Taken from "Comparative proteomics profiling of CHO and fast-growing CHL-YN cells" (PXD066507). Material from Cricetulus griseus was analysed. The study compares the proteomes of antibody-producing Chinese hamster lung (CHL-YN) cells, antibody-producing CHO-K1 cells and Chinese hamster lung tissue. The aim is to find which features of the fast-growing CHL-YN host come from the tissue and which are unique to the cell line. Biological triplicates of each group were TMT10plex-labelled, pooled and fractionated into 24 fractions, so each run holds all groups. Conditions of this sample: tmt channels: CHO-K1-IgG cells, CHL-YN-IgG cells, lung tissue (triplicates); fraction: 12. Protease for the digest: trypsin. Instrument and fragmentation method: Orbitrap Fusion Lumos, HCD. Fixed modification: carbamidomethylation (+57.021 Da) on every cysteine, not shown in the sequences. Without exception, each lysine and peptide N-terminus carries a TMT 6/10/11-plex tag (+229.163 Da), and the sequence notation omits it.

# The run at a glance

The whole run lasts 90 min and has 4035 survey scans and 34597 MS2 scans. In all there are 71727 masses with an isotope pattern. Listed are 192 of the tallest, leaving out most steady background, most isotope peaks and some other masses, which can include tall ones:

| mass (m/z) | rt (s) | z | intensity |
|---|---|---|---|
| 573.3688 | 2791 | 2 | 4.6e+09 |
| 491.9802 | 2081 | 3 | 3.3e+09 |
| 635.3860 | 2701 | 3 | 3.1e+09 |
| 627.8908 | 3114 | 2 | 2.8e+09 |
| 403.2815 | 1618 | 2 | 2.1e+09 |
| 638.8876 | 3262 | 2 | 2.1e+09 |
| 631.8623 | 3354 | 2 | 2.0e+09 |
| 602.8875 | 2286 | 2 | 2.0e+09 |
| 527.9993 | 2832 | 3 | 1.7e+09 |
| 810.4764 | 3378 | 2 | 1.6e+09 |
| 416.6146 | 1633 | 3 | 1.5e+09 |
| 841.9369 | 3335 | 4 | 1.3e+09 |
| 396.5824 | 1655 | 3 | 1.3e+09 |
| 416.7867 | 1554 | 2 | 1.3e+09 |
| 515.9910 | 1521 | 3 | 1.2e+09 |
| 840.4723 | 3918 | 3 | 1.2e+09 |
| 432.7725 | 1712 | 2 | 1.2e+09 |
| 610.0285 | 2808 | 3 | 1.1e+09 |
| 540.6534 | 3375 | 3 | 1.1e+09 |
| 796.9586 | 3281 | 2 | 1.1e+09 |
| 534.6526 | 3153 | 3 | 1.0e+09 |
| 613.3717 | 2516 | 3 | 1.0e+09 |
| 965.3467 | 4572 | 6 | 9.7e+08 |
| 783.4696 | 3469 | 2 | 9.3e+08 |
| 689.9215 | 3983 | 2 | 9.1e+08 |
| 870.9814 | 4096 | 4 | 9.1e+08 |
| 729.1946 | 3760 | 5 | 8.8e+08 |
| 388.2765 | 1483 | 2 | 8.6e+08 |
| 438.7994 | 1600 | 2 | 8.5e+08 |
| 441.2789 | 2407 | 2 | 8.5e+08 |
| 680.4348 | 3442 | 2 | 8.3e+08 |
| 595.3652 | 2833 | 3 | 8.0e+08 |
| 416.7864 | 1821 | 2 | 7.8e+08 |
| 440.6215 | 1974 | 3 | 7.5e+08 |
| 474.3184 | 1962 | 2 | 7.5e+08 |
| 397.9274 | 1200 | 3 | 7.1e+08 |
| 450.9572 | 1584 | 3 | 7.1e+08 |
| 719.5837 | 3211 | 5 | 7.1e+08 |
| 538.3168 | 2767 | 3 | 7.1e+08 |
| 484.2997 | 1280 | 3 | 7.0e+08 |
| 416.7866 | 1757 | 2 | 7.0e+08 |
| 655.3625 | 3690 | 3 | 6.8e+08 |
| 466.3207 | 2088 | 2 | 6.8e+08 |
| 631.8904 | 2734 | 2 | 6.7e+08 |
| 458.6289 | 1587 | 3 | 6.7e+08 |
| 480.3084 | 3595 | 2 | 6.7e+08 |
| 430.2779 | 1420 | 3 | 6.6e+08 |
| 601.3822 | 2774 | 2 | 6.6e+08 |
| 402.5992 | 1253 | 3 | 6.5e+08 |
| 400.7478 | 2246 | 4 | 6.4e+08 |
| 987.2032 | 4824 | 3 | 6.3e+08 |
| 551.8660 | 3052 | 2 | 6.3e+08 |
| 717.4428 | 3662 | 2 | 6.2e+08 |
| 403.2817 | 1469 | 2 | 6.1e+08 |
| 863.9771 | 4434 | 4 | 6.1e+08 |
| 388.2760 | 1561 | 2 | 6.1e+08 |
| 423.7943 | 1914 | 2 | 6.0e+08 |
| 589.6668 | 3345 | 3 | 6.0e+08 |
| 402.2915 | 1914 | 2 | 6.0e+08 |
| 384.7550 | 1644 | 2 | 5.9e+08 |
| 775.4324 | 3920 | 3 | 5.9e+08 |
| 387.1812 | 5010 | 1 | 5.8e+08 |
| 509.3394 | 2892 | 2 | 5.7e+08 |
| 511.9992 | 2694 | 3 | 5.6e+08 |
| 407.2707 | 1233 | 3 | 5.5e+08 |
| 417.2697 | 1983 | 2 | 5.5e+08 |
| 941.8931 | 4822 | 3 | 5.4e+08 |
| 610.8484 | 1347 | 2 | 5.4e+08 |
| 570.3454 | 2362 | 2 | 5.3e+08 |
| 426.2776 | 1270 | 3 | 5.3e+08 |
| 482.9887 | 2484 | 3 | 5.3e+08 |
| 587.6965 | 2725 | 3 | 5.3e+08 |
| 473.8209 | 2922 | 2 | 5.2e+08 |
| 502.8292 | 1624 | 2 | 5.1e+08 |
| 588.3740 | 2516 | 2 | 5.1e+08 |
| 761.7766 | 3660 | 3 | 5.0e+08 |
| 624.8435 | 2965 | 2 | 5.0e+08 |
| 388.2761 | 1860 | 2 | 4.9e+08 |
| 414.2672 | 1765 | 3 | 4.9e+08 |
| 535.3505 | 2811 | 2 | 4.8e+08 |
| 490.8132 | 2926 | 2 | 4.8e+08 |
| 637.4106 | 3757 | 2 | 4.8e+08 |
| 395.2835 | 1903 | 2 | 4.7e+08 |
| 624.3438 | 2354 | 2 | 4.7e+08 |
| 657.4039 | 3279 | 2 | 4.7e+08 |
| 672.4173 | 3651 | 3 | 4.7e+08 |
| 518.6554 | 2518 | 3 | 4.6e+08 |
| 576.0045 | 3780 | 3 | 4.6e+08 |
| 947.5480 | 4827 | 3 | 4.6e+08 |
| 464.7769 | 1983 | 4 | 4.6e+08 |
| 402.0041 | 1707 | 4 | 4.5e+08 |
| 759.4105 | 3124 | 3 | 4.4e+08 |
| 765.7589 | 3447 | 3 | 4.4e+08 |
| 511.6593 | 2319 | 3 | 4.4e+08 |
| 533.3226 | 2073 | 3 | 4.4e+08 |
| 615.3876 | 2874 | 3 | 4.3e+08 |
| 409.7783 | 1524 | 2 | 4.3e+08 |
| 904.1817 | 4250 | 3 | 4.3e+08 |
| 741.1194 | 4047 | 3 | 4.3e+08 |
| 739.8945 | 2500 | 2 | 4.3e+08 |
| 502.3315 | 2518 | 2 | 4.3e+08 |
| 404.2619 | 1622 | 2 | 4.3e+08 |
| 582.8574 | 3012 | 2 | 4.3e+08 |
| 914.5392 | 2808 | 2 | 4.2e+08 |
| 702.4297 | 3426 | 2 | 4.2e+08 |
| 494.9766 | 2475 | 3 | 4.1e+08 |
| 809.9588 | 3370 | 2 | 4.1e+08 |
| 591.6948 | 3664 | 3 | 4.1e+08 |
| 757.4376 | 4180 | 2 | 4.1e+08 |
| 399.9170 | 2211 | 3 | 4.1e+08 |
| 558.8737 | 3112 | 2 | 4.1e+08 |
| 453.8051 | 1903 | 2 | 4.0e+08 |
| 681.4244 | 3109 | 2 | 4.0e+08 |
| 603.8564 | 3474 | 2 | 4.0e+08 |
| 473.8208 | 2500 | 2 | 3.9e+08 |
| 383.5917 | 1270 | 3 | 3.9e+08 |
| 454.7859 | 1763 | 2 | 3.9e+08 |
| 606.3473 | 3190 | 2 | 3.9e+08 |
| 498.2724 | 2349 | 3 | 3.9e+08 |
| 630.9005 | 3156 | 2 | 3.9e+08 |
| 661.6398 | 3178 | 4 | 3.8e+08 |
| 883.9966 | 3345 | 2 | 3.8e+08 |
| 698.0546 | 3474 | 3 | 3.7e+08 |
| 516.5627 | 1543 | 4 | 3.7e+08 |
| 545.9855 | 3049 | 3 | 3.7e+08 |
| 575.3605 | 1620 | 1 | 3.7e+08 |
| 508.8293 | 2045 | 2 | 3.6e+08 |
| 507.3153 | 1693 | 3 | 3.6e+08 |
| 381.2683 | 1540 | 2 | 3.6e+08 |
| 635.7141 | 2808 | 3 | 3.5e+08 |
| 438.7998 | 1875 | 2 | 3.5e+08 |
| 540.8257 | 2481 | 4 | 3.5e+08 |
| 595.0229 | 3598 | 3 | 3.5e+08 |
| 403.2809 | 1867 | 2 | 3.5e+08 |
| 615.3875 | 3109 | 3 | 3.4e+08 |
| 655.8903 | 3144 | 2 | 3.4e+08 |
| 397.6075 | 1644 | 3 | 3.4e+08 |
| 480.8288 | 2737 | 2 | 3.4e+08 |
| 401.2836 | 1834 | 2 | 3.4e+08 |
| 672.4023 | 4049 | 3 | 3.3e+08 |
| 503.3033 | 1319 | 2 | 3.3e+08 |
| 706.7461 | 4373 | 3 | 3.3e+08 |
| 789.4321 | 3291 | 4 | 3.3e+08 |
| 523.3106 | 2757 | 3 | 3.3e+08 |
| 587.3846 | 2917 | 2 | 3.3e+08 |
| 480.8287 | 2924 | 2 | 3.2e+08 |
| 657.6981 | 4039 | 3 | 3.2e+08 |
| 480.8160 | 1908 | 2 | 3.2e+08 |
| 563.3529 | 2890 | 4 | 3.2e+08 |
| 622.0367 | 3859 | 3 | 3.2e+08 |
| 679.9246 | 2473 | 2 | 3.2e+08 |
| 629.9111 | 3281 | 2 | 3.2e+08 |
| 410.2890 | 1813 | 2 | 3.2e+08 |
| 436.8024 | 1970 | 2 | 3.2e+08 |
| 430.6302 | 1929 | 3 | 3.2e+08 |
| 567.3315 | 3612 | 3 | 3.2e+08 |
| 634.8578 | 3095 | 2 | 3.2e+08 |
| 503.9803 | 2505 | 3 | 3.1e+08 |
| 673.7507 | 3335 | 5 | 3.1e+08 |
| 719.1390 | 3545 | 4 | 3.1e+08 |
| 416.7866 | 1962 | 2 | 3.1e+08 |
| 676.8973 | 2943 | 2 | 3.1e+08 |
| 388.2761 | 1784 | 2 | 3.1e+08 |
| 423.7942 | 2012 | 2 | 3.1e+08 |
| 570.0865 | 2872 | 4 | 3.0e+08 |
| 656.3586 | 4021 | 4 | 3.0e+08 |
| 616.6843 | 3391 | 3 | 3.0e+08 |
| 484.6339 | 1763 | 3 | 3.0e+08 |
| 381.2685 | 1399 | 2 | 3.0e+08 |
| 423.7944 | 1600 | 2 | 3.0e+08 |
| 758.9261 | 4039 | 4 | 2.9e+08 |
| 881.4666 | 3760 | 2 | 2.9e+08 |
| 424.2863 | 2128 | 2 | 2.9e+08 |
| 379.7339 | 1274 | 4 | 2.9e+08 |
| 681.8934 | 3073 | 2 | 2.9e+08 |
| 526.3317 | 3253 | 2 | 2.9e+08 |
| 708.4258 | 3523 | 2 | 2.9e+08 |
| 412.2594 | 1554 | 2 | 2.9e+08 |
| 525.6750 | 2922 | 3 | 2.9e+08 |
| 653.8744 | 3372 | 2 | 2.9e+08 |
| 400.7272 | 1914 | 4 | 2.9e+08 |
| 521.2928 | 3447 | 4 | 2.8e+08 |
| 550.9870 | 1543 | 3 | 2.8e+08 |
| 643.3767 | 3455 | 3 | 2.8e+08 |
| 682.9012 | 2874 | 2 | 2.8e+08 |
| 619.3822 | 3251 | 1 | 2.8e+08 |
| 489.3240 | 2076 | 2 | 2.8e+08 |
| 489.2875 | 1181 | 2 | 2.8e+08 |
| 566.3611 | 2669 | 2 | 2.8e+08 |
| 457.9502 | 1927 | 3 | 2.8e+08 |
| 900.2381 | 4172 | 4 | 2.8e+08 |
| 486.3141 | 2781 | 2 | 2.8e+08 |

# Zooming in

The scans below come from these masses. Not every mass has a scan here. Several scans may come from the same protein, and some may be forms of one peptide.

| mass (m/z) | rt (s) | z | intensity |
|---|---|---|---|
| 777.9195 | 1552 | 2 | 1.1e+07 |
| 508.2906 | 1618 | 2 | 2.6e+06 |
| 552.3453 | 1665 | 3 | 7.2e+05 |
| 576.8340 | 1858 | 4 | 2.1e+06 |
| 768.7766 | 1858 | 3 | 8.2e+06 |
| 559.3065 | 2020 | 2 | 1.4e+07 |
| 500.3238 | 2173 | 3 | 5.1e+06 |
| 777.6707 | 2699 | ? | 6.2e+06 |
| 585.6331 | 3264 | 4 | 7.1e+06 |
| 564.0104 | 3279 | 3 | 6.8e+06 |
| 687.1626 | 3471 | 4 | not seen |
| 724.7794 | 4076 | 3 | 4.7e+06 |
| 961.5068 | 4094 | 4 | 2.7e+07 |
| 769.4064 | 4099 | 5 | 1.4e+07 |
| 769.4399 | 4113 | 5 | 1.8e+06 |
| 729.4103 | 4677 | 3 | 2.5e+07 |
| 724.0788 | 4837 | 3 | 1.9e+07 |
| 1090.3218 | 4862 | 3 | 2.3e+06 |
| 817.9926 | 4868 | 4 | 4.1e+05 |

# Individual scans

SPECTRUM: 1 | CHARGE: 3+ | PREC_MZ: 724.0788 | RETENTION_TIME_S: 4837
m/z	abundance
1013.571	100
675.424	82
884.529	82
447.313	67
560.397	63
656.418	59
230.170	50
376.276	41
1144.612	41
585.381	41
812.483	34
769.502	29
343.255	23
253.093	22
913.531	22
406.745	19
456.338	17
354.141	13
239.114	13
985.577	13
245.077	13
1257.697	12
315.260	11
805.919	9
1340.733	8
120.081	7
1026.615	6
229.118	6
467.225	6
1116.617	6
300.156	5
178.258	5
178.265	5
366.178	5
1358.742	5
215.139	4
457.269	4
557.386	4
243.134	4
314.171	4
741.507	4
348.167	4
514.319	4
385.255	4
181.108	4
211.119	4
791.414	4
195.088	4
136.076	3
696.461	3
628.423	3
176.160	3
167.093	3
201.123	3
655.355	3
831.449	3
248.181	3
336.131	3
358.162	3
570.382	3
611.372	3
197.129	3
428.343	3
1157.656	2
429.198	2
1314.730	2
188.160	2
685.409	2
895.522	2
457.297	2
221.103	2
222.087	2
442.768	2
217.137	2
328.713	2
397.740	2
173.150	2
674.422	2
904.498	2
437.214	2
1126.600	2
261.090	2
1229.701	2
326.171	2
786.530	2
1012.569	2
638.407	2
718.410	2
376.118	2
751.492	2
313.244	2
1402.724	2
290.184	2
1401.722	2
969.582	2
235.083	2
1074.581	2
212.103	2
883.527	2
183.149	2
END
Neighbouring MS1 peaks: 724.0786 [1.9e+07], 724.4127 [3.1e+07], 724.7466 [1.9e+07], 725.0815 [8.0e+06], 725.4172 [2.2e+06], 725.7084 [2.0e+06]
Marked peaks: int. LT-H2O at 197.129; int. LD-CO at 201.123; int. TH-CO at 211.119; int. LT at 215.139; int. TH-H2O at 221.103; int. LD at 229.118; intact tag at 230.170; int. TH at 239.114; int. LE at 243.134; int. DE at 245.077; int. HD at 253.093; int. EM at 261.090; int. ALD at 300.156; int. LEA at 314.171; a1 at 315.260; int. THD-H2O at 336.131; b1 at 343.255; int. THD at 354.141; int. LDE at 358.162; int. HDI at 366.178; int. DEM at 376.118; y1 at 376.276; y5-H2O++ at 397.740; y5++ at 406.745; a2 at 428.343; int. EALD at 429.198; int. HDIA at 437.214; y2 at 447.313; b2 at 456.338; y6++ at 457.269; int. LTHD at 467.225; a3 at 557.386; y3 at 560.397; b3 at 585.381; a4 at 628.423; b4-H2O at 638.407; b4 at 656.418; y4 at 675.424; precursor-NH3+++ at 718.410; a5 at 741.507; b5-H2O at 751.492; b5 at 769.502; b12++ at 805.919; y5 at 812.483; b6 at 884.529; y6-H2O at 895.522; y6 at 913.531; a7 at 985.577; b7 at 1013.571; y7 at 1026.615; a8 at 1116.617; b8-H2O at 1126.600; b8 at 1144.612; y8 at 1157.656; a9 at 1229.701; b9 at 1257.697; b10-H2O at 1340.733; b10 at 1358.742; y10 at 1401.722; y10 isotope at 1402.724
Leading candidate: LLEALDEMLTHDIAK (prob. 99%)
Source protein: EH domain-containing protein 2 isoform X2 (LOC100764187, A0A8C2QKU1)

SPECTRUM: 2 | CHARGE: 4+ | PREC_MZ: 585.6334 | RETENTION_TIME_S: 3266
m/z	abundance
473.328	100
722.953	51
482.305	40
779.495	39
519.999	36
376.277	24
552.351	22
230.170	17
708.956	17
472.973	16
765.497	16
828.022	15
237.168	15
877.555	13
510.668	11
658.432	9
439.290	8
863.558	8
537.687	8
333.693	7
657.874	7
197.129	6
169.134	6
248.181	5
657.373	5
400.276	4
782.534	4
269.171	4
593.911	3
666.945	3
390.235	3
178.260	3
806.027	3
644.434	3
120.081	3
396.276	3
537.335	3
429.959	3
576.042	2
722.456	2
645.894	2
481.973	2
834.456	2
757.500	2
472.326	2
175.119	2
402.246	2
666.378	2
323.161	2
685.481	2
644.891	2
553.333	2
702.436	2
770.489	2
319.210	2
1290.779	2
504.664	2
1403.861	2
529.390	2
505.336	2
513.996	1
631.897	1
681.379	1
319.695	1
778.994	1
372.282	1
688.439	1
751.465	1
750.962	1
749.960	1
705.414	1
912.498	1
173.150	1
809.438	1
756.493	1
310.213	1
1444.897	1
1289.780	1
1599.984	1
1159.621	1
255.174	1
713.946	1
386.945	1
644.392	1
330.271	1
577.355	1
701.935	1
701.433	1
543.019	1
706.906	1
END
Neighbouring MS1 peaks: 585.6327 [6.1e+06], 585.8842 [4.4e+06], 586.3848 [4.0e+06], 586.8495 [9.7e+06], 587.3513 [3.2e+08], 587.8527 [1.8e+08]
Marked peaks: int. PV-CO at 169.134; int. PV at 197.129; intact tag at 230.170; y2++ at 237.168; int. LPV at 310.213; y1 at 376.277; b4+++ at 396.276; b5+++ at 439.290; y2 at 473.328; b6+++ at 482.305; b7+++ at 519.999; b3++ at 529.390; b8+++ at 552.351; y8++ at 577.355; b4++ at 593.911; b5++ at 658.432; y4 at 685.481; b6-H2O++ at 713.946; b6++ at 722.953; b7-H2O++ at 770.489; b7++ at 779.495; y5 at 782.534; b8++ at 828.022; b9++ at 877.555; b6 at 1444.897
Leading candidate: KLKEEELPVIPK (prob. 99%)
Source protein: Coiled-coil domain-containing protein 86 (Ccdc86, G3IE01)

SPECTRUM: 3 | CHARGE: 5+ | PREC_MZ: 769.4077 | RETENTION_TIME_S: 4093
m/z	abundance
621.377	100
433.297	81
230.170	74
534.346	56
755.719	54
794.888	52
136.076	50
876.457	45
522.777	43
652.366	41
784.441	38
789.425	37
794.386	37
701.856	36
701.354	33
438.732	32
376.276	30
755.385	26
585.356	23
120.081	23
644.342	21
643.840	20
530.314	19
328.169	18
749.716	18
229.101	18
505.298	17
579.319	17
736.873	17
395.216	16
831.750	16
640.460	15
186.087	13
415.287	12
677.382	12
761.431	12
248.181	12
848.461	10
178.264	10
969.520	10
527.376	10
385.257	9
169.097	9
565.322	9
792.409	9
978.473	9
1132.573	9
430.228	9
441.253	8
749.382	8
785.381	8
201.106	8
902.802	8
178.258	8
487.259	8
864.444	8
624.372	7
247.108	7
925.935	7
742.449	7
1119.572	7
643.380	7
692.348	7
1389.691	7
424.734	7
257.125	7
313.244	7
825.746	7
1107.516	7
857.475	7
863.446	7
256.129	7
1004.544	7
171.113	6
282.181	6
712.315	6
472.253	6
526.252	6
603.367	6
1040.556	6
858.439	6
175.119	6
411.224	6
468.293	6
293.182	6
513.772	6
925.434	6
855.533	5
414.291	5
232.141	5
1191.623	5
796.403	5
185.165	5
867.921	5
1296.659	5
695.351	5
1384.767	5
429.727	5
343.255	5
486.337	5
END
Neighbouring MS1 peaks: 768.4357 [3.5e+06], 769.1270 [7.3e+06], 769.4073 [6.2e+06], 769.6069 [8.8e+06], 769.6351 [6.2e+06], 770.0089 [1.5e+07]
Marked peaks: imm. F at 120.081; imm. Y at 136.076; int. PA at 169.097; int. VA at 171.113; int. GQ at 186.087; int. PM-CO at 201.106; int. PM at 229.101; intact tag at 230.170; int. SPA at 256.129; int. AGQ at 257.125; int. PAL at 282.181; int. PMV at 328.169; y1 at 376.276; b5++ at 395.216; int. PALE at 411.224; y2-H2O at 415.287; b6-H2O++ at 429.727; y2 at 433.297; b6++ at 438.732; int. PMVL at 441.253; b7++ at 487.259; b3 at 505.298; b8-H2O++ at 513.772; b8++ at 522.777; int. PALED at 526.252; int. DGK at 530.314; y3 at 534.346; b9++ at 579.319; y4-H2O at 603.367; y4 at 621.377; a4 at 624.372; int. GKPM at 643.380; b10++ at 643.840; b10++ isotope at 644.342; b4 at 652.366; int. FDGK at 677.382; b11-H2O++ at 692.348; b11++ at 701.354; b11++ isotope at 701.856; b12++ at 736.873; b17+++ at 755.385; b17+++ isotope at 755.719; a5 at 761.431; y5 at 784.441; b13-H2O++ at 785.381; b5 at 789.425; b13++ at 794.386; b13++ isotope at 794.888; a6 at 848.461; b6-H2O at 858.439; b20+++ at 864.444; b14++ at 867.921; b6 at 876.457; b15++ at 925.434; b15++ isotope at 925.935; y7 at 969.520; y8 at 1040.556; b17++ at 1132.573
Leading candidate: FGAFHSPALEDADFDGKPMVLVAGQYSTGK (prob. 99%)
Source protein: EH domain-containing protein 2 isoform X2 (LOC100764187, A0A8C2QKU1)

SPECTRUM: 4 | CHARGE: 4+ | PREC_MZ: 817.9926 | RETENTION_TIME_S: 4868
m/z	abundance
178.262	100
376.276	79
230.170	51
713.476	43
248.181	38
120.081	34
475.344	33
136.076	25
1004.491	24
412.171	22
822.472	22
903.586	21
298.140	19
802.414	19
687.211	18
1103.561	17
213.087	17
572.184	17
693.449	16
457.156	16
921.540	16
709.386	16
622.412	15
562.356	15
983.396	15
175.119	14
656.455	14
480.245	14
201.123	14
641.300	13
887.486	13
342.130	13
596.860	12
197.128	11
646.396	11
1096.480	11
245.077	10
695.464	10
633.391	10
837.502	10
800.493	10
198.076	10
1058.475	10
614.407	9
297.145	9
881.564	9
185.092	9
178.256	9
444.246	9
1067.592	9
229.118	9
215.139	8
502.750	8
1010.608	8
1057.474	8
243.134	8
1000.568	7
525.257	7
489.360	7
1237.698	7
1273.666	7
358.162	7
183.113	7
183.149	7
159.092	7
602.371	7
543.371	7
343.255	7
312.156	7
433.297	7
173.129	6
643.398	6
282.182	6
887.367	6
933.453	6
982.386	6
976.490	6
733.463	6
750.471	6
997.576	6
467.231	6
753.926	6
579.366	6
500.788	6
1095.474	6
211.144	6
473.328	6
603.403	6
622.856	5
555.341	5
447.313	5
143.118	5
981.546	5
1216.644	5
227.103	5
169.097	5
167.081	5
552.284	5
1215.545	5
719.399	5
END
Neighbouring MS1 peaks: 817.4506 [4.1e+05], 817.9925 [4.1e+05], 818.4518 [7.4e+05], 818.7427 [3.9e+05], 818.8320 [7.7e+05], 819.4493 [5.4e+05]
Marked peaks: imm. F at 120.081; intact tag at 230.170; int. PIA at 282.182; int. PAE at 298.140; int. DIE at 358.162; y1 at 376.276; y2 at 475.344; b4 at 614.407; y3 at 622.412; y4 at 693.449; b5-H2O at 695.464; b5 at 713.476; b7 at 881.564; y6 at 903.586; b8 at 1010.608
Leading candidate: VVVSVPAEVTVILLDIEGTTTPIAFVK (prob. 90%)
Source protein: Enolase-phosphatase E1 (Enoph1, G3I784)

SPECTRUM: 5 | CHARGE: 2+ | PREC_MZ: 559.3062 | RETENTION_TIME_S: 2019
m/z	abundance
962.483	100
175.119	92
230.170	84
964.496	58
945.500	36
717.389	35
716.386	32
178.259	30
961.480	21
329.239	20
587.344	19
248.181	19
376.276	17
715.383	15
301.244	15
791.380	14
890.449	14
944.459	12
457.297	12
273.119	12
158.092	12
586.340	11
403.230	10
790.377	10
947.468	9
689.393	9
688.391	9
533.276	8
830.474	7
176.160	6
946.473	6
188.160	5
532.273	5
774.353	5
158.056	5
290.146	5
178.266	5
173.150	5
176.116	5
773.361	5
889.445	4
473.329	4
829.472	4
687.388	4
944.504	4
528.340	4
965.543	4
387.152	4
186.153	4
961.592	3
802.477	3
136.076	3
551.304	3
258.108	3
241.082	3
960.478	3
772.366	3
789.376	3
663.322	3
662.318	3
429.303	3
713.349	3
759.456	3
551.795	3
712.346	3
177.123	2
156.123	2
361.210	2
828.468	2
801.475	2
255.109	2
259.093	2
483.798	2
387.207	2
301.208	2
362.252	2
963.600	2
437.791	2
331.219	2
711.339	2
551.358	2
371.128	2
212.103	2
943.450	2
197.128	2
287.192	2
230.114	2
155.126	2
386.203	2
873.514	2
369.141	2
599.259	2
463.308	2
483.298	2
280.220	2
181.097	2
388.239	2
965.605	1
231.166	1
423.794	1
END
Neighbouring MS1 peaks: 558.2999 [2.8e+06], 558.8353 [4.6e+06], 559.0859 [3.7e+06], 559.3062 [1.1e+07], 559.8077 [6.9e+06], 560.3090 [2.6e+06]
Marked peaks: y1-NH3 at 158.092; y1 at 175.119; intact tag at 230.170; y2-NH3 at 273.119; y2 at 290.146; a1 at 301.244; b1 at 329.239; int. QEE-H2O at 369.141; y3-NH3 at 386.203; int. QEE at 387.152; y3 at 403.230; a2 at 429.303; b2 at 457.297; y4 at 532.273; b3 at 586.340; a4 at 687.388; b4 at 715.383; y6 at 789.376; b5 at 828.468
Leading candidate: VQEELDR (prob. 65%); alternatively VQEEIDR (prob. 30%)
The I/L forms fit the peaks equally well.
Source protein: Dynein light intermediate chain (Dync1li2, A0A061IEK7)

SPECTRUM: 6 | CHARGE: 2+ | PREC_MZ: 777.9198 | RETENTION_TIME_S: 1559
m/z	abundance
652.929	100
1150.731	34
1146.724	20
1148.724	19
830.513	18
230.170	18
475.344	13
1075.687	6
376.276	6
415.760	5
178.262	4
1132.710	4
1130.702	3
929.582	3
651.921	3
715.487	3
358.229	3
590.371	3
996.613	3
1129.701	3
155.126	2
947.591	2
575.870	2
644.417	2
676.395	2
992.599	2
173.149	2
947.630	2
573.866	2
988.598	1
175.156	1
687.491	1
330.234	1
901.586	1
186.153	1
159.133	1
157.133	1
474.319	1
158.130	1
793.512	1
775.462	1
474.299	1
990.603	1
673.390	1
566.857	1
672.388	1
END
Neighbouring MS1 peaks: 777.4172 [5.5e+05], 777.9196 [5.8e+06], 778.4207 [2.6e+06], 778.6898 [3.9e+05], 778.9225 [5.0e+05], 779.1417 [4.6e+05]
Marked peaks: no ion series assigned
Leading candidate: not identified

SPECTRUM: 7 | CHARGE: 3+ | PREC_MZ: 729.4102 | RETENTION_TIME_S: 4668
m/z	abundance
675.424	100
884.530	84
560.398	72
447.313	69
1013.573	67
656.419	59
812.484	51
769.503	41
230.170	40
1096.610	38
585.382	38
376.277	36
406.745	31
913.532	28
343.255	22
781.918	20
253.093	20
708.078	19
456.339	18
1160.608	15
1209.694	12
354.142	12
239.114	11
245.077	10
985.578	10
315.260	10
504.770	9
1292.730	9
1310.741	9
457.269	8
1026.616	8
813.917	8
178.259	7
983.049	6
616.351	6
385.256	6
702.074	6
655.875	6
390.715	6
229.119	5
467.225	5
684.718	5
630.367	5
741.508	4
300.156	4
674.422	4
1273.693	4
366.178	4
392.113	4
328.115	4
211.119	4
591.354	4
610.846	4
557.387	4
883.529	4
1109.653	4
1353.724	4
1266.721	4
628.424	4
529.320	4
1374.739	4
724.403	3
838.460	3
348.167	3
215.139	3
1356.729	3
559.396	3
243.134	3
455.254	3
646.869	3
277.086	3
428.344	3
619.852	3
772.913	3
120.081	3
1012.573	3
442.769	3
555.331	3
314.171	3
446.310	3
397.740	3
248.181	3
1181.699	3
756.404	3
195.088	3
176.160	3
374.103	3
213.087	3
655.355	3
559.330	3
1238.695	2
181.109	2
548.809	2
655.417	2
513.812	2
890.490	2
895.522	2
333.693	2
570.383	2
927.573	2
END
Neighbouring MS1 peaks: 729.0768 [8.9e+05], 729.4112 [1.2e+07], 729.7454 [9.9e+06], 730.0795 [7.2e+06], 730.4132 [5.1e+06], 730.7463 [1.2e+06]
Relative to scan 1, this peptide measures about 15.99 Da heavier. Recurring here: scan 1's y2, y3, y4, y5, y5++, y6, y6++ and y7. Moved by the same mass, divided by the ion's charge: scan 1's b8 to 1160.608, b9 to 1273.693, b10 to 1374.739, b12++ to 813.917.
Marked peaks: int. TH-CO at 211.119; int. LT at 215.139; int. LD at 229.119; intact tag at 230.170; int. TH at 239.114; int. LE at 243.134; int. DE at 245.077; int. HD at 253.093; int. EM[Oxidation] at 277.086; int. ALD at 300.156; int. LEA at 314.171; a1 at 315.260; b1 at 343.255; int. THD at 354.142; int. HDI at 366.178; int. DEM[Oxidation]-H2O at 374.103; y1 at 376.277; int. DEM[Oxidation] at 392.113; y5-H2O++ at 397.740; y5++ at 406.745; a2 at 428.344; y2 at 447.313; b2 at 456.339; y6++ at 457.269; int. LTHD at 467.225; y7++ at 513.812; a3 at 557.387; y3 at 560.398; b3 at 585.382; a4 at 628.424; b4 at 656.419; y4 at 675.424; precursor-CH4SO+++ at 708.078; a5 at 741.508; b11++ at 756.404; b5 at 769.503; y5 at 812.484; b12++ at 813.917; b6 at 884.530; y6-H2O at 895.522; y6 at 913.532; a7 at 985.578; b7 at 1013.573; y7 at 1026.616; b8-CH4SO at 1096.610; y8-CH4SO at 1109.653; b8 at 1160.608; b9-CH4SO at 1209.694; y9-CH4SO at 1238.695; b9 at 1273.693; b10-CH4SO at 1310.741; y10-CH4SO at 1353.724; b10-H2O at 1356.729; b10 at 1374.739
Leading candidate: LLEALDEM[Oxidation]LTHDIAK (prob. 99%)
Source protein: EH domain-containing protein 2 isoform X2 (LOC100764187, A0A8C2QKU1)

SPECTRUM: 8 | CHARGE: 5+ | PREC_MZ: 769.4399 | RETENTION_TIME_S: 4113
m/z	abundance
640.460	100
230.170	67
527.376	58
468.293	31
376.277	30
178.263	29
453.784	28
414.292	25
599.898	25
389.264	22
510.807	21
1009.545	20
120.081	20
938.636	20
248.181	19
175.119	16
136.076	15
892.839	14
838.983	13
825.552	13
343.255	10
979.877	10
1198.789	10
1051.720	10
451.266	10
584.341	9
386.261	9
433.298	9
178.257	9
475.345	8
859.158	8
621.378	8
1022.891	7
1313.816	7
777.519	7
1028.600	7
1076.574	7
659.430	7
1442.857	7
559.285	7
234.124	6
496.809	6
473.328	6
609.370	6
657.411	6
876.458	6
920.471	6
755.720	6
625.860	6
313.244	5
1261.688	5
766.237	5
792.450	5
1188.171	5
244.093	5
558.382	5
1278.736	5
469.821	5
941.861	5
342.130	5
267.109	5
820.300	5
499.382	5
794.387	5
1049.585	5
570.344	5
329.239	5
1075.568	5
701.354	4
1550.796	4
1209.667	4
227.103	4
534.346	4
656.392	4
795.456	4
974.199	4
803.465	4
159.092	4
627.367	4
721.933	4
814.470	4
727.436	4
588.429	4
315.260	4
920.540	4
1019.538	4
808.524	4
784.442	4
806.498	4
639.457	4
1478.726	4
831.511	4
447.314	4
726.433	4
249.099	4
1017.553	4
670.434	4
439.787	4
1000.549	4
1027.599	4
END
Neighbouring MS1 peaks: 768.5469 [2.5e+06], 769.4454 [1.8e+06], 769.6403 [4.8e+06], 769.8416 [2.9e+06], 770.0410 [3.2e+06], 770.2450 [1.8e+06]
Marked peaks: imm. F at 120.081; imm. Y at 136.076; y1 at 175.119; int. PE at 227.103; intact tag at 230.170; int. EN at 244.093; int. HE-H2O at 249.099; int. HE at 267.109; a1 at 315.260; int. PED at 342.130; b1 at 343.255; b5++ at 389.264; b2 at 414.292; y4-NH3 at 451.266; b6++ at 453.784; y4 at 468.293; y6++ at 469.821; a3 at 499.382; b7++ at 510.807; b3 at 527.376; int. TVK at 558.382; b8++ at 584.341; y8++ at 599.898; b12+++ at 609.370; b9-H2O++ at 625.860; b4 at 640.460; y9++ at 657.411; int. TTVK at 659.430; y10++ at 721.933; b5 at 777.519; y16+++ at 792.450; y11++ at 803.465; y5-NH3 at 808.524; y5 at 825.552; y12++ at 838.983; y18+++ at 859.158; y19+++ at 892.839; y6 at 938.636; y20+++ at 941.861; y21+++ at 979.877; y15++ at 1009.545; y22+++ at 1022.891; y7 at 1051.720; y16++ at 1188.171; y8 at 1198.789; y9 at 1313.816; y10 at 1442.857
Leading candidate: IAILHENFTTVKPEDAYEDFIIKPPVR (prob. 99%)
Source protein: Dynein light intermediate chain (Dync1li2, A0A061IEK7)
Looks chimeric with: FGAFHSPALEDADFDGKPMVLVAGQYSTGK (5+), giving y1 at 376.277; y2 at 433.298; y3 at 534.346; y4 at 621.378; y5 at 784.442; b6 at 876.458

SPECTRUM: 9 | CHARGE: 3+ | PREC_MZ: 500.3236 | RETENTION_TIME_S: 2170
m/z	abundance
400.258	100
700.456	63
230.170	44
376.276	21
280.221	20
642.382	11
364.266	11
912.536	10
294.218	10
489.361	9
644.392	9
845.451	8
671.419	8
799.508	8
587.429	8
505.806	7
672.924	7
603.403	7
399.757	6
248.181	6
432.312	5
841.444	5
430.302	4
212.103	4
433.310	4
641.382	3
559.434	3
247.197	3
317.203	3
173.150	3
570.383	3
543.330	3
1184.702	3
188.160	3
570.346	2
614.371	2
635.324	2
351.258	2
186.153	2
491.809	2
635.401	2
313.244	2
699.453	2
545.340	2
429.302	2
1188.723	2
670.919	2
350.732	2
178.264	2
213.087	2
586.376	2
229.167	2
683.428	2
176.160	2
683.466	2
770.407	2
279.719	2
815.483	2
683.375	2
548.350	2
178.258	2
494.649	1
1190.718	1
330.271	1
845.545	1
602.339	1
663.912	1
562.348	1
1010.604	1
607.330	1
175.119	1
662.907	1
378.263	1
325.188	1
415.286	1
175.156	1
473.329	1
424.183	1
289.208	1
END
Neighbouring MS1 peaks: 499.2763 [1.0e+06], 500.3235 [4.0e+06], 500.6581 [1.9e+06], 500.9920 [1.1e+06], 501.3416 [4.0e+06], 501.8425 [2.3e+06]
Marked peaks: int. PN at 212.103; int. PD at 213.087; intact tag at 230.170; b1++ at 294.218; int. PNI at 325.188; y4++ at 350.732; y1 at 376.276; b3++ at 400.258; int. PDPN at 424.183; y2 at 489.361; precursor-NH3+++ at 494.649; b5++ at 505.806; a1 at 559.434; b6++ at 562.348; y3-NH3 at 586.376; b1 at 587.429; y3 at 603.403; y4-NH3 at 683.428; y4 at 700.456; b3 at 799.508; y5 at 815.483; y6 at 912.536; b5 at 1010.604
Leading candidate: KPDPNIK (prob. 65%); alternatively KPDPNLK (prob. 30%)
The I/L forms fit the peaks equally well.
Source protein: Dynein light intermediate chain (Dync1li2, A0A061IEK7)

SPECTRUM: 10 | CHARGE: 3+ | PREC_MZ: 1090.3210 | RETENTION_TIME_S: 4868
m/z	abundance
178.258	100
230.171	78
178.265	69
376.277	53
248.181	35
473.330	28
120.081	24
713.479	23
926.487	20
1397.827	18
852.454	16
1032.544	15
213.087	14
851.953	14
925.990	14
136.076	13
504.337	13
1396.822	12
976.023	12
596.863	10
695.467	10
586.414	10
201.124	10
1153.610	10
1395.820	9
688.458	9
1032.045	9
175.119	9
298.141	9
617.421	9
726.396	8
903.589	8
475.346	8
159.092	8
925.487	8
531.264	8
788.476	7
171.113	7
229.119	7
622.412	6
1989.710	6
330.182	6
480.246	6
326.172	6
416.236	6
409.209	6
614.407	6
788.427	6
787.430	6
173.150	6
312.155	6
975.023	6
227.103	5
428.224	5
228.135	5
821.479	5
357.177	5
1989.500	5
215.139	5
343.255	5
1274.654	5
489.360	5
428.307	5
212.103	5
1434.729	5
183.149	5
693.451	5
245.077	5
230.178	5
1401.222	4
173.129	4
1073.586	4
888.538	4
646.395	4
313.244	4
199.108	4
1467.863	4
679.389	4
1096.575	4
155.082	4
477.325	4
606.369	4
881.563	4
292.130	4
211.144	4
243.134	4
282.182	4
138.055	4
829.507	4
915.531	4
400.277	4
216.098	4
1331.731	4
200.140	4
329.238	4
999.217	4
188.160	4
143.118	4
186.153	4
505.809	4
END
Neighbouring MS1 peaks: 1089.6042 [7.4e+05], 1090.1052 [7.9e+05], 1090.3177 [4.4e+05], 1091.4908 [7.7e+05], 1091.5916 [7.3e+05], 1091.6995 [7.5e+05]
The same neutral mass as scan 4, in a different charge state and at about the same time. Recurring here: that scan's b4, b5, b7, y1, y2, y3, y4 and y6.
Marked peaks: imm. F at 120.081; intact tag at 230.171; b1 at 329.238; y1 at 376.277; b2 at 428.307; y2 at 475.346; a4 at 586.414; b4 at 614.407; y3 at 622.412; y4 at 693.451; b5-H2O at 695.467; b5 at 713.479; b7 at 881.563; y6 at 903.589; y15-NH3++ at 915.531
Leading candidate: VVVSVPAEVTVILLDIEGTTTPIAFVK (prob. 90%)
Source protein: Enolase-phosphatase E1 (Enoph1, G3I784)

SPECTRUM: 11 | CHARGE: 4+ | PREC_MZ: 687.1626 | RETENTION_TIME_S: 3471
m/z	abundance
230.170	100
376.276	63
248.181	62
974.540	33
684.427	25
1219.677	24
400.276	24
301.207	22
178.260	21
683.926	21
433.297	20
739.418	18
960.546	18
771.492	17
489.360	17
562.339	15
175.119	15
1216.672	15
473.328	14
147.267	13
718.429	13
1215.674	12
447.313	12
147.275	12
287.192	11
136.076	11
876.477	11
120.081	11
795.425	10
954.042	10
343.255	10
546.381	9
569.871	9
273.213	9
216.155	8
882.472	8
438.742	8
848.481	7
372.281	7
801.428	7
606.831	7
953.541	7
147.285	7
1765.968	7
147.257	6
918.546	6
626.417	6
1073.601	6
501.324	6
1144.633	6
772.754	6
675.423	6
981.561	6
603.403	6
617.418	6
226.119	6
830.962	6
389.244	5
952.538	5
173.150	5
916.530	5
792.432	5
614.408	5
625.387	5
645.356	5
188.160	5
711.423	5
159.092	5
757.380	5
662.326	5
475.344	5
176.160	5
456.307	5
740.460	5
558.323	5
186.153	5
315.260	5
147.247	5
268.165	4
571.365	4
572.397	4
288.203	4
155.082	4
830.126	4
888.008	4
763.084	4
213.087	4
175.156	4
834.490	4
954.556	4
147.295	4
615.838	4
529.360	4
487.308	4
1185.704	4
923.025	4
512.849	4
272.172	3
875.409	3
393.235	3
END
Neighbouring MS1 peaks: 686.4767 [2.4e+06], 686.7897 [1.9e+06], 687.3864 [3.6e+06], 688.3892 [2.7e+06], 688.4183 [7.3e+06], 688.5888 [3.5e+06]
Marked peaks: intact tag at 230.170; y1 at 376.276; b4++ at 456.307; y2 at 489.360; b5++ at 512.849; b6++ at 569.871; y3 at 626.417; b8++ at 683.926; b8++ isotope at 684.427; y4 at 740.460
Leading candidate: NKPIINIDPQTAELNHLK (prob. 99%)
Source protein: Kinesin family member 4 (Kif4a, A0A8C2ME11)

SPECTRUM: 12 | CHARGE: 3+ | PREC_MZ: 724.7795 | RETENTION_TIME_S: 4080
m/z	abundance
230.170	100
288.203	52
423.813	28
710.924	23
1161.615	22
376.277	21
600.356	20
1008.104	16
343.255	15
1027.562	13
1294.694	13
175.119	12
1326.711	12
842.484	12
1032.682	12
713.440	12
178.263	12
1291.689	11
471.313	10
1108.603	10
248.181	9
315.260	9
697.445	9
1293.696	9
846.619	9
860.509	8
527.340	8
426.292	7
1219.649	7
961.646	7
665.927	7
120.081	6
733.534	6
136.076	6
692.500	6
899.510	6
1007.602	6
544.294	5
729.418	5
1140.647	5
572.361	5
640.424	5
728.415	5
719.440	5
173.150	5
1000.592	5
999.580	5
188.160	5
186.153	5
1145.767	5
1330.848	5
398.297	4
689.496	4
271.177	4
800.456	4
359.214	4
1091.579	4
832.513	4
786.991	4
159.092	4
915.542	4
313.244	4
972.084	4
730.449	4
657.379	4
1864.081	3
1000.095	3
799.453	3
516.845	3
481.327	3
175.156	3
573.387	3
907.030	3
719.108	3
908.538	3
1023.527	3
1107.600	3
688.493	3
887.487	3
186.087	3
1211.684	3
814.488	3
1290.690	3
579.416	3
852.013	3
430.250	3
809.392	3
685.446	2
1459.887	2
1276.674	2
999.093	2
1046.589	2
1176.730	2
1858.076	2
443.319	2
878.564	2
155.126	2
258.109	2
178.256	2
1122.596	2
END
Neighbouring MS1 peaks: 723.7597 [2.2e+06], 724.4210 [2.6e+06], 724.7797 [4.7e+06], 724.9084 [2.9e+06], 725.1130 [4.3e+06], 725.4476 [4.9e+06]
Marked peaks: intact tag at 230.170; a1 at 315.260; b1 at 343.255; y1 at 376.277; y3++ at 423.813; a2 at 443.319; b2 at 471.313; y4++ at 481.327; y5++ at 516.845; a3 at 572.361; y6++ at 573.387; b3 at 600.356; y8++ at 665.927; a4 at 685.446; b4 at 713.440; precursor-NH3+++ at 719.108; precursor-NH3+++ isotope at 719.440; y9++ at 730.449; y2 at 733.534; y10++ at 786.991; a5 at 814.488; b5 at 842.484; y3 at 846.619; b6 at 899.510; y12-NH3++ at 907.030; y12++ at 915.542; y4 at 961.646; b7 at 1027.562; y5 at 1032.682; b8 at 1140.647; y6 at 1145.767; b9 at 1211.684; b10 at 1326.711; y8 at 1330.848; y9 at 1459.887
Leading candidate: LQELEGQIADLKK (prob. 99%)
Source protein: Kinesin family member 4 (Kif4a, A0A8C2ME11)

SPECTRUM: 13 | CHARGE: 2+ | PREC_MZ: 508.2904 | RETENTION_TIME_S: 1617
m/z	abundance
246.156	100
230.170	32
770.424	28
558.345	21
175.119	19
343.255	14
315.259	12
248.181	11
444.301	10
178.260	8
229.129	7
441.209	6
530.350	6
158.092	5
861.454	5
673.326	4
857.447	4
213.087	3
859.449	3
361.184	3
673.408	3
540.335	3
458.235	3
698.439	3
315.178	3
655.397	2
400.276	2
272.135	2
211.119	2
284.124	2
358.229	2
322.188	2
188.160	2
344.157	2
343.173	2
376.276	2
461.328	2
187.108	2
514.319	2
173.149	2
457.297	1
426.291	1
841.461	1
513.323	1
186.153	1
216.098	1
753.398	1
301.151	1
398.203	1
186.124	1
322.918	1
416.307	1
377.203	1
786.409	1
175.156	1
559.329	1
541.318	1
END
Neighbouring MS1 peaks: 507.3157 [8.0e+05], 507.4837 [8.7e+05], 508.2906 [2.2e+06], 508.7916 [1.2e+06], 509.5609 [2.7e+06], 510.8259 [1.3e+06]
Marked peaks: y1-NH3 at 158.092; y1 at 175.119; int. PN[Deamidated] at 213.087; int. TN at 216.098; y2-NH3 at 229.129; intact tag at 230.170; y2 at 246.156; int. PN[Deamidated]A at 284.124; a1 at 315.259; y3-H2O at 343.173; b1 at 343.255; y3-NH3 at 344.157; y3 at 361.184; a2 at 416.307; b2-H2O at 426.291; y4-NH3 at 441.209; b2 at 444.301; y4 at 458.235; a3 at 530.350; b3-H2O at 540.335; b3-NH3 at 541.318; b3 at 558.345; b4 at 655.397; y6 at 673.326; b5-NH3 at 753.398; b5 at 770.424; b6 at 841.461
Leading candidate: ITNPN[Deamidated]AR (prob. 95%)
Source protein: 60S ribosomal protein L32 (Rpl32, A0A3L7H9B1)

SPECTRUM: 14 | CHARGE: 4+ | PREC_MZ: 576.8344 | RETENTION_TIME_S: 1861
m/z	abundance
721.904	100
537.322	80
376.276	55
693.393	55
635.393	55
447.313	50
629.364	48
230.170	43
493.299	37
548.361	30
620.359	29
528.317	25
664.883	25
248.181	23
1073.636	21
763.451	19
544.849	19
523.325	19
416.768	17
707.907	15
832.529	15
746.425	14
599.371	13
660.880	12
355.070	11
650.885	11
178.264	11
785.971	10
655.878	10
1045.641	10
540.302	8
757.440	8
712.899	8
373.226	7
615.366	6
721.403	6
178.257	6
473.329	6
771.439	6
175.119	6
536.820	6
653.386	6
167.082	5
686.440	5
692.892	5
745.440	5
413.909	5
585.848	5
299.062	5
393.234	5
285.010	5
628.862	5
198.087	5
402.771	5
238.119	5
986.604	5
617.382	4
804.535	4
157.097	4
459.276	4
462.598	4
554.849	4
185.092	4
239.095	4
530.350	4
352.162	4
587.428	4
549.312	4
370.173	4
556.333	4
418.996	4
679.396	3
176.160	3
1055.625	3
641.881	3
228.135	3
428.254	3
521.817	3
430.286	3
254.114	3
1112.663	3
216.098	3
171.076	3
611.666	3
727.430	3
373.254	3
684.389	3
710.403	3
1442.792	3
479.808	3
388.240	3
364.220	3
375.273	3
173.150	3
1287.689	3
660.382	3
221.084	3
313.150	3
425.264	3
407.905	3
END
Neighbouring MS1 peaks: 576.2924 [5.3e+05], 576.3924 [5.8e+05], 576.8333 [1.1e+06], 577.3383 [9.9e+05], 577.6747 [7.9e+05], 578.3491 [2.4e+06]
Marked peaks: int. GV at 157.097; int. SP-H2O at 167.082; int. SP at 185.092; int. QS-H2O at 198.087; int. QS at 216.098; int. VQ at 228.135; intact tag at 230.170; int. PSAG at 313.150; int. PSAGG at 370.173; y5-H2O++ at 373.226; b3++ at 373.254; y1 at 376.276; b4++ at 416.768; y2-NH3 at 430.286; y2 at 447.313; b7-H2O++ at 528.317; y3-H2O at 530.350; b7++ at 537.322; y3 at 548.361; b8++ at 585.848; b1 at 587.428; y4-H2O at 617.382; b9-H2O++ at 620.359; b9++ at 629.364; y4 at 635.393; b10-H2O++ at 655.878; b10++ at 664.883; b11-H2O++ at 684.389; b11++ at 693.393; b12-H2O++ at 712.899; b12++ at 721.904; y5-H2O at 745.440; y5-NH3 at 746.425; y5 at 763.451; b13++ at 771.439; a4 at 804.535; b4 at 832.529; b6 at 986.604; a7 at 1045.641; b7-H2O at 1055.625; b7 at 1073.636; b12 at 1442.792
Leading candidate: KTGSPGSPSAGGVQSTAK (prob. 99%)
Source protein: Dynein light intermediate chain (Dync1li2, A0A061IEK7)

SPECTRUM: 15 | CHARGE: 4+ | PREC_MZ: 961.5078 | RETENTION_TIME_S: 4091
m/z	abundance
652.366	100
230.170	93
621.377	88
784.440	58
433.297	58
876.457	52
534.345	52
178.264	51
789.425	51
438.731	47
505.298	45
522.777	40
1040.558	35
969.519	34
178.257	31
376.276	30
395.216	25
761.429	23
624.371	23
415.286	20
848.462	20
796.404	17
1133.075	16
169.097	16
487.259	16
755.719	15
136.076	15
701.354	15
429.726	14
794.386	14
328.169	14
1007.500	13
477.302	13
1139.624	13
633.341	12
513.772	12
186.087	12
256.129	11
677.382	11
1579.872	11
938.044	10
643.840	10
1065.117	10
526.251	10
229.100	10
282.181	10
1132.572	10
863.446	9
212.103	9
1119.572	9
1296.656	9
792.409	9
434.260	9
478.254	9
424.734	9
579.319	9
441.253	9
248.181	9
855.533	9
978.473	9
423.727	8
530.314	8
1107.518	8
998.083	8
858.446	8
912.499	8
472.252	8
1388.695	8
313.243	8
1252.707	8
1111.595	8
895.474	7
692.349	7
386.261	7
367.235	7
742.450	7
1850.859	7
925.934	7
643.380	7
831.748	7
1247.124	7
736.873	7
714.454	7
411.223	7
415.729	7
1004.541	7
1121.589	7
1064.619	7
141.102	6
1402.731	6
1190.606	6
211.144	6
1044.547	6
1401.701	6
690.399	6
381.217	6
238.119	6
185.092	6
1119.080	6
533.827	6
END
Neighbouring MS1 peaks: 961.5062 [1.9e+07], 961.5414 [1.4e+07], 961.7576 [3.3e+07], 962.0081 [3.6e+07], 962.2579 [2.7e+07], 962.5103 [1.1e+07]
The same neutral mass as scan 3, in a different charge state and at about the same time. The peaks in common include scan 3's b17++, y1, y2, y3, y4, y5, y7 and y8.
Marked peaks: imm. Y at 136.076; int. PA-CO at 141.102; int. PA at 169.097; int. SP at 185.092; int. GQ at 186.087; int. PM at 229.100; intact tag at 230.170; int. SPA-H2O at 238.119; int. SPA at 256.129; int. PAL at 282.181; int. PMV at 328.169; y1 at 376.276; b5++ at 395.216; int. PALE at 411.223; y2-H2O at 415.286; b6-H2O++ at 429.726; y2 at 433.297; b2 at 434.260; b6++ at 438.731; int. PMVL at 441.253; a3 at 477.302; b7-H2O++ at 478.254; b7++ at 487.259; b3 at 505.298; b8-H2O++ at 513.772; b8++ at 522.777; int. PALED at 526.251; int. DGK at 530.314; y3 at 534.345; b9++ at 579.319; y4 at 621.377; a4 at 624.371; int. GKPM at 643.380; b10++ at 643.840; b4 at 652.366; int. FDGK at 677.382; b11-H2O++ at 692.349; b11++ at 701.354; b12++ at 736.873; a5 at 761.429; y5 at 784.440; b5 at 789.425; b13++ at 794.386; a6 at 848.462; b6-H2O at 858.446; b6 at 876.457; y6-NH3 at 895.474; y6 at 912.499; y7 at 969.519; y8 at 1040.558; b8 at 1044.547; b17++ at 1132.572; b17++ isotope at 1133.075; y9 at 1139.624; y10 at 1252.707; b11 at 1401.701; y13 at 1579.872
Leading candidate: FGAFHSPALEDADFDGKPMVLVAGQYSTGK (prob. 99%)
Source protein: EH domain-containing protein 2 isoform X2 (LOC100764187, A0A8C2QKU1)

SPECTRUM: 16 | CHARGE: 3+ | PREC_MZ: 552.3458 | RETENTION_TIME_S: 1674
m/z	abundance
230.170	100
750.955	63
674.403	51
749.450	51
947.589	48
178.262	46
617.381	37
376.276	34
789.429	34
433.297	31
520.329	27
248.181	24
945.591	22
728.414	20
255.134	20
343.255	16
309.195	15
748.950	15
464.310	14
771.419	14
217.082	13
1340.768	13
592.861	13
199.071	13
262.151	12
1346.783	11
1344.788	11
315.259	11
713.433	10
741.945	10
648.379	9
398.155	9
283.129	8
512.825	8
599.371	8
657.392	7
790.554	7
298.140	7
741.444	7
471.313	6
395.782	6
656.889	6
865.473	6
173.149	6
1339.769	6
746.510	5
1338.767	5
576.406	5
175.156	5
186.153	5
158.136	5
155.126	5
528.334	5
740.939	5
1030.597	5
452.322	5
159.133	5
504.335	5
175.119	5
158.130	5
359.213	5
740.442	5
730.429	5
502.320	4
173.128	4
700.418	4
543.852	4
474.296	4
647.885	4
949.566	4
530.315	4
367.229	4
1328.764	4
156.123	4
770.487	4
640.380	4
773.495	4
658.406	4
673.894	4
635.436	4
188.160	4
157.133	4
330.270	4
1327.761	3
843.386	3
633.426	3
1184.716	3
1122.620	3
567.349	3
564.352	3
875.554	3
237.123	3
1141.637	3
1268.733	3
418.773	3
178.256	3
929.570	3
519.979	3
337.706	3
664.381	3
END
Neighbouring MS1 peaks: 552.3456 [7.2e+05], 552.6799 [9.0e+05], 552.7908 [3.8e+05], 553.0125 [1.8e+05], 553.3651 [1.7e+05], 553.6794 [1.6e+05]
Marked peaks: intact tag at 230.170; a1 at 315.259; b1 at 343.255; y1 at 376.276; y3++ at 395.782; y4++ at 464.310; b2 at 471.313; b3 at 528.334; y6++ at 564.352; y7++ at 592.861; b4 at 599.371; b8++ at 640.380; y8-H2O++ at 647.885; y8-NH3++ at 648.379; y8++ at 656.889; y8++ isotope at 657.392; a5 at 700.418; b5 at 728.414; y3 at 790.554; b6 at 865.473; y7 at 1184.716
Leading candidate: LQGAEHGKK (prob. 95%)
Source protein: Dynein light intermediate chain (Dync1li2, A0A061IEK7)

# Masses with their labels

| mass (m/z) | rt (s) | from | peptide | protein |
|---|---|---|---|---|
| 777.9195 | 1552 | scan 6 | not assigned | - |
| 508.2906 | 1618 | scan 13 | ITNPN[Deamidated]AR | Rpl32 |
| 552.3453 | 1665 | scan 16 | LQGAEHGKK | Dync1li2 |
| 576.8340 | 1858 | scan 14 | KTGSPGSPSAGGVQSTAK | Dync1li2 |
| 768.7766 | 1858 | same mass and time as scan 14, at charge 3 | KTGSPGSPSAGGVQSTAK | Dync1li2 |
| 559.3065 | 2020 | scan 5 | VQEELDR (I or L uncertain) | Dync1li2 |
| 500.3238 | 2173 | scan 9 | KPDPNIK (I or L uncertain) | Dync1li2 |
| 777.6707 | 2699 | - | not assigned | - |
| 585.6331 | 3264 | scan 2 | KLKEEELPVIPK | Ccdc86 |
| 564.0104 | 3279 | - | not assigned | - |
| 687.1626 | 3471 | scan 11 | NKPIINIDPQTAELNHLK | Kif4a |
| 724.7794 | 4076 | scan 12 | LQELEGQIADLKK | Kif4a |
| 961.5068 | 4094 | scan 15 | FGAFHSPALEDADFDGKPMVLVAGQYSTGK | EH domain-containing protein 2 isoform X2 (A0A8C2QKU1) |
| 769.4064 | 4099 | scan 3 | FGAFHSPALEDADFDGKPMVLVAGQYSTGK | EH domain-containing protein 2 isoform X2 (A0A8C2QKU1) |
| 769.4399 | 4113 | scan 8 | IAILHENFTTVKPEDAYEDFIIKPPVR | Dync1li2 |
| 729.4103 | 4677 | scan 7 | LLEALDEM[Oxidation]LTHDIAK | EH domain-containing protein 2 isoform X2 (A0A8C2QKU1) |
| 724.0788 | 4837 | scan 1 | LLEALDEMLTHDIAK | EH domain-containing protein 2 isoform X2 (A0A8C2QKU1) |
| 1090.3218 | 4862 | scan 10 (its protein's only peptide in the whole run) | VVVSVPAEVTVILLDIEGTTTPIAFVK | Enoph1 (rests on one peptide) |
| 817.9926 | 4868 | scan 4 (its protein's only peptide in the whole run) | VVVSVPAEVTVILLDIEGTTTPIAFVK | Enoph1 (rests on one peptide) |

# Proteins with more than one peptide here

- Scans 1, 3, 7 and 15: 2 peptides of EH domain-containing protein 2 isoform X2 (LOC100764187, A0A8C2QKU1). These scans cover residues 42-71 and 378-392 of its 543 residues.
- Scans 5, 8, 9, 14 and 16: 5 peptides of Dynein light intermediate chain (Dync1li2, A0A061IEK7). These scans cover residues 74-82, 320-346, 414-420, 440-457 and 468-474 of its 492 residues.
- Scans 11 and 12: 2 peptides of Kinesin family member 4 (Kif4a, A0A8C2ME11). These scans cover residues 339-356 and 606-618 of its 1231 residues.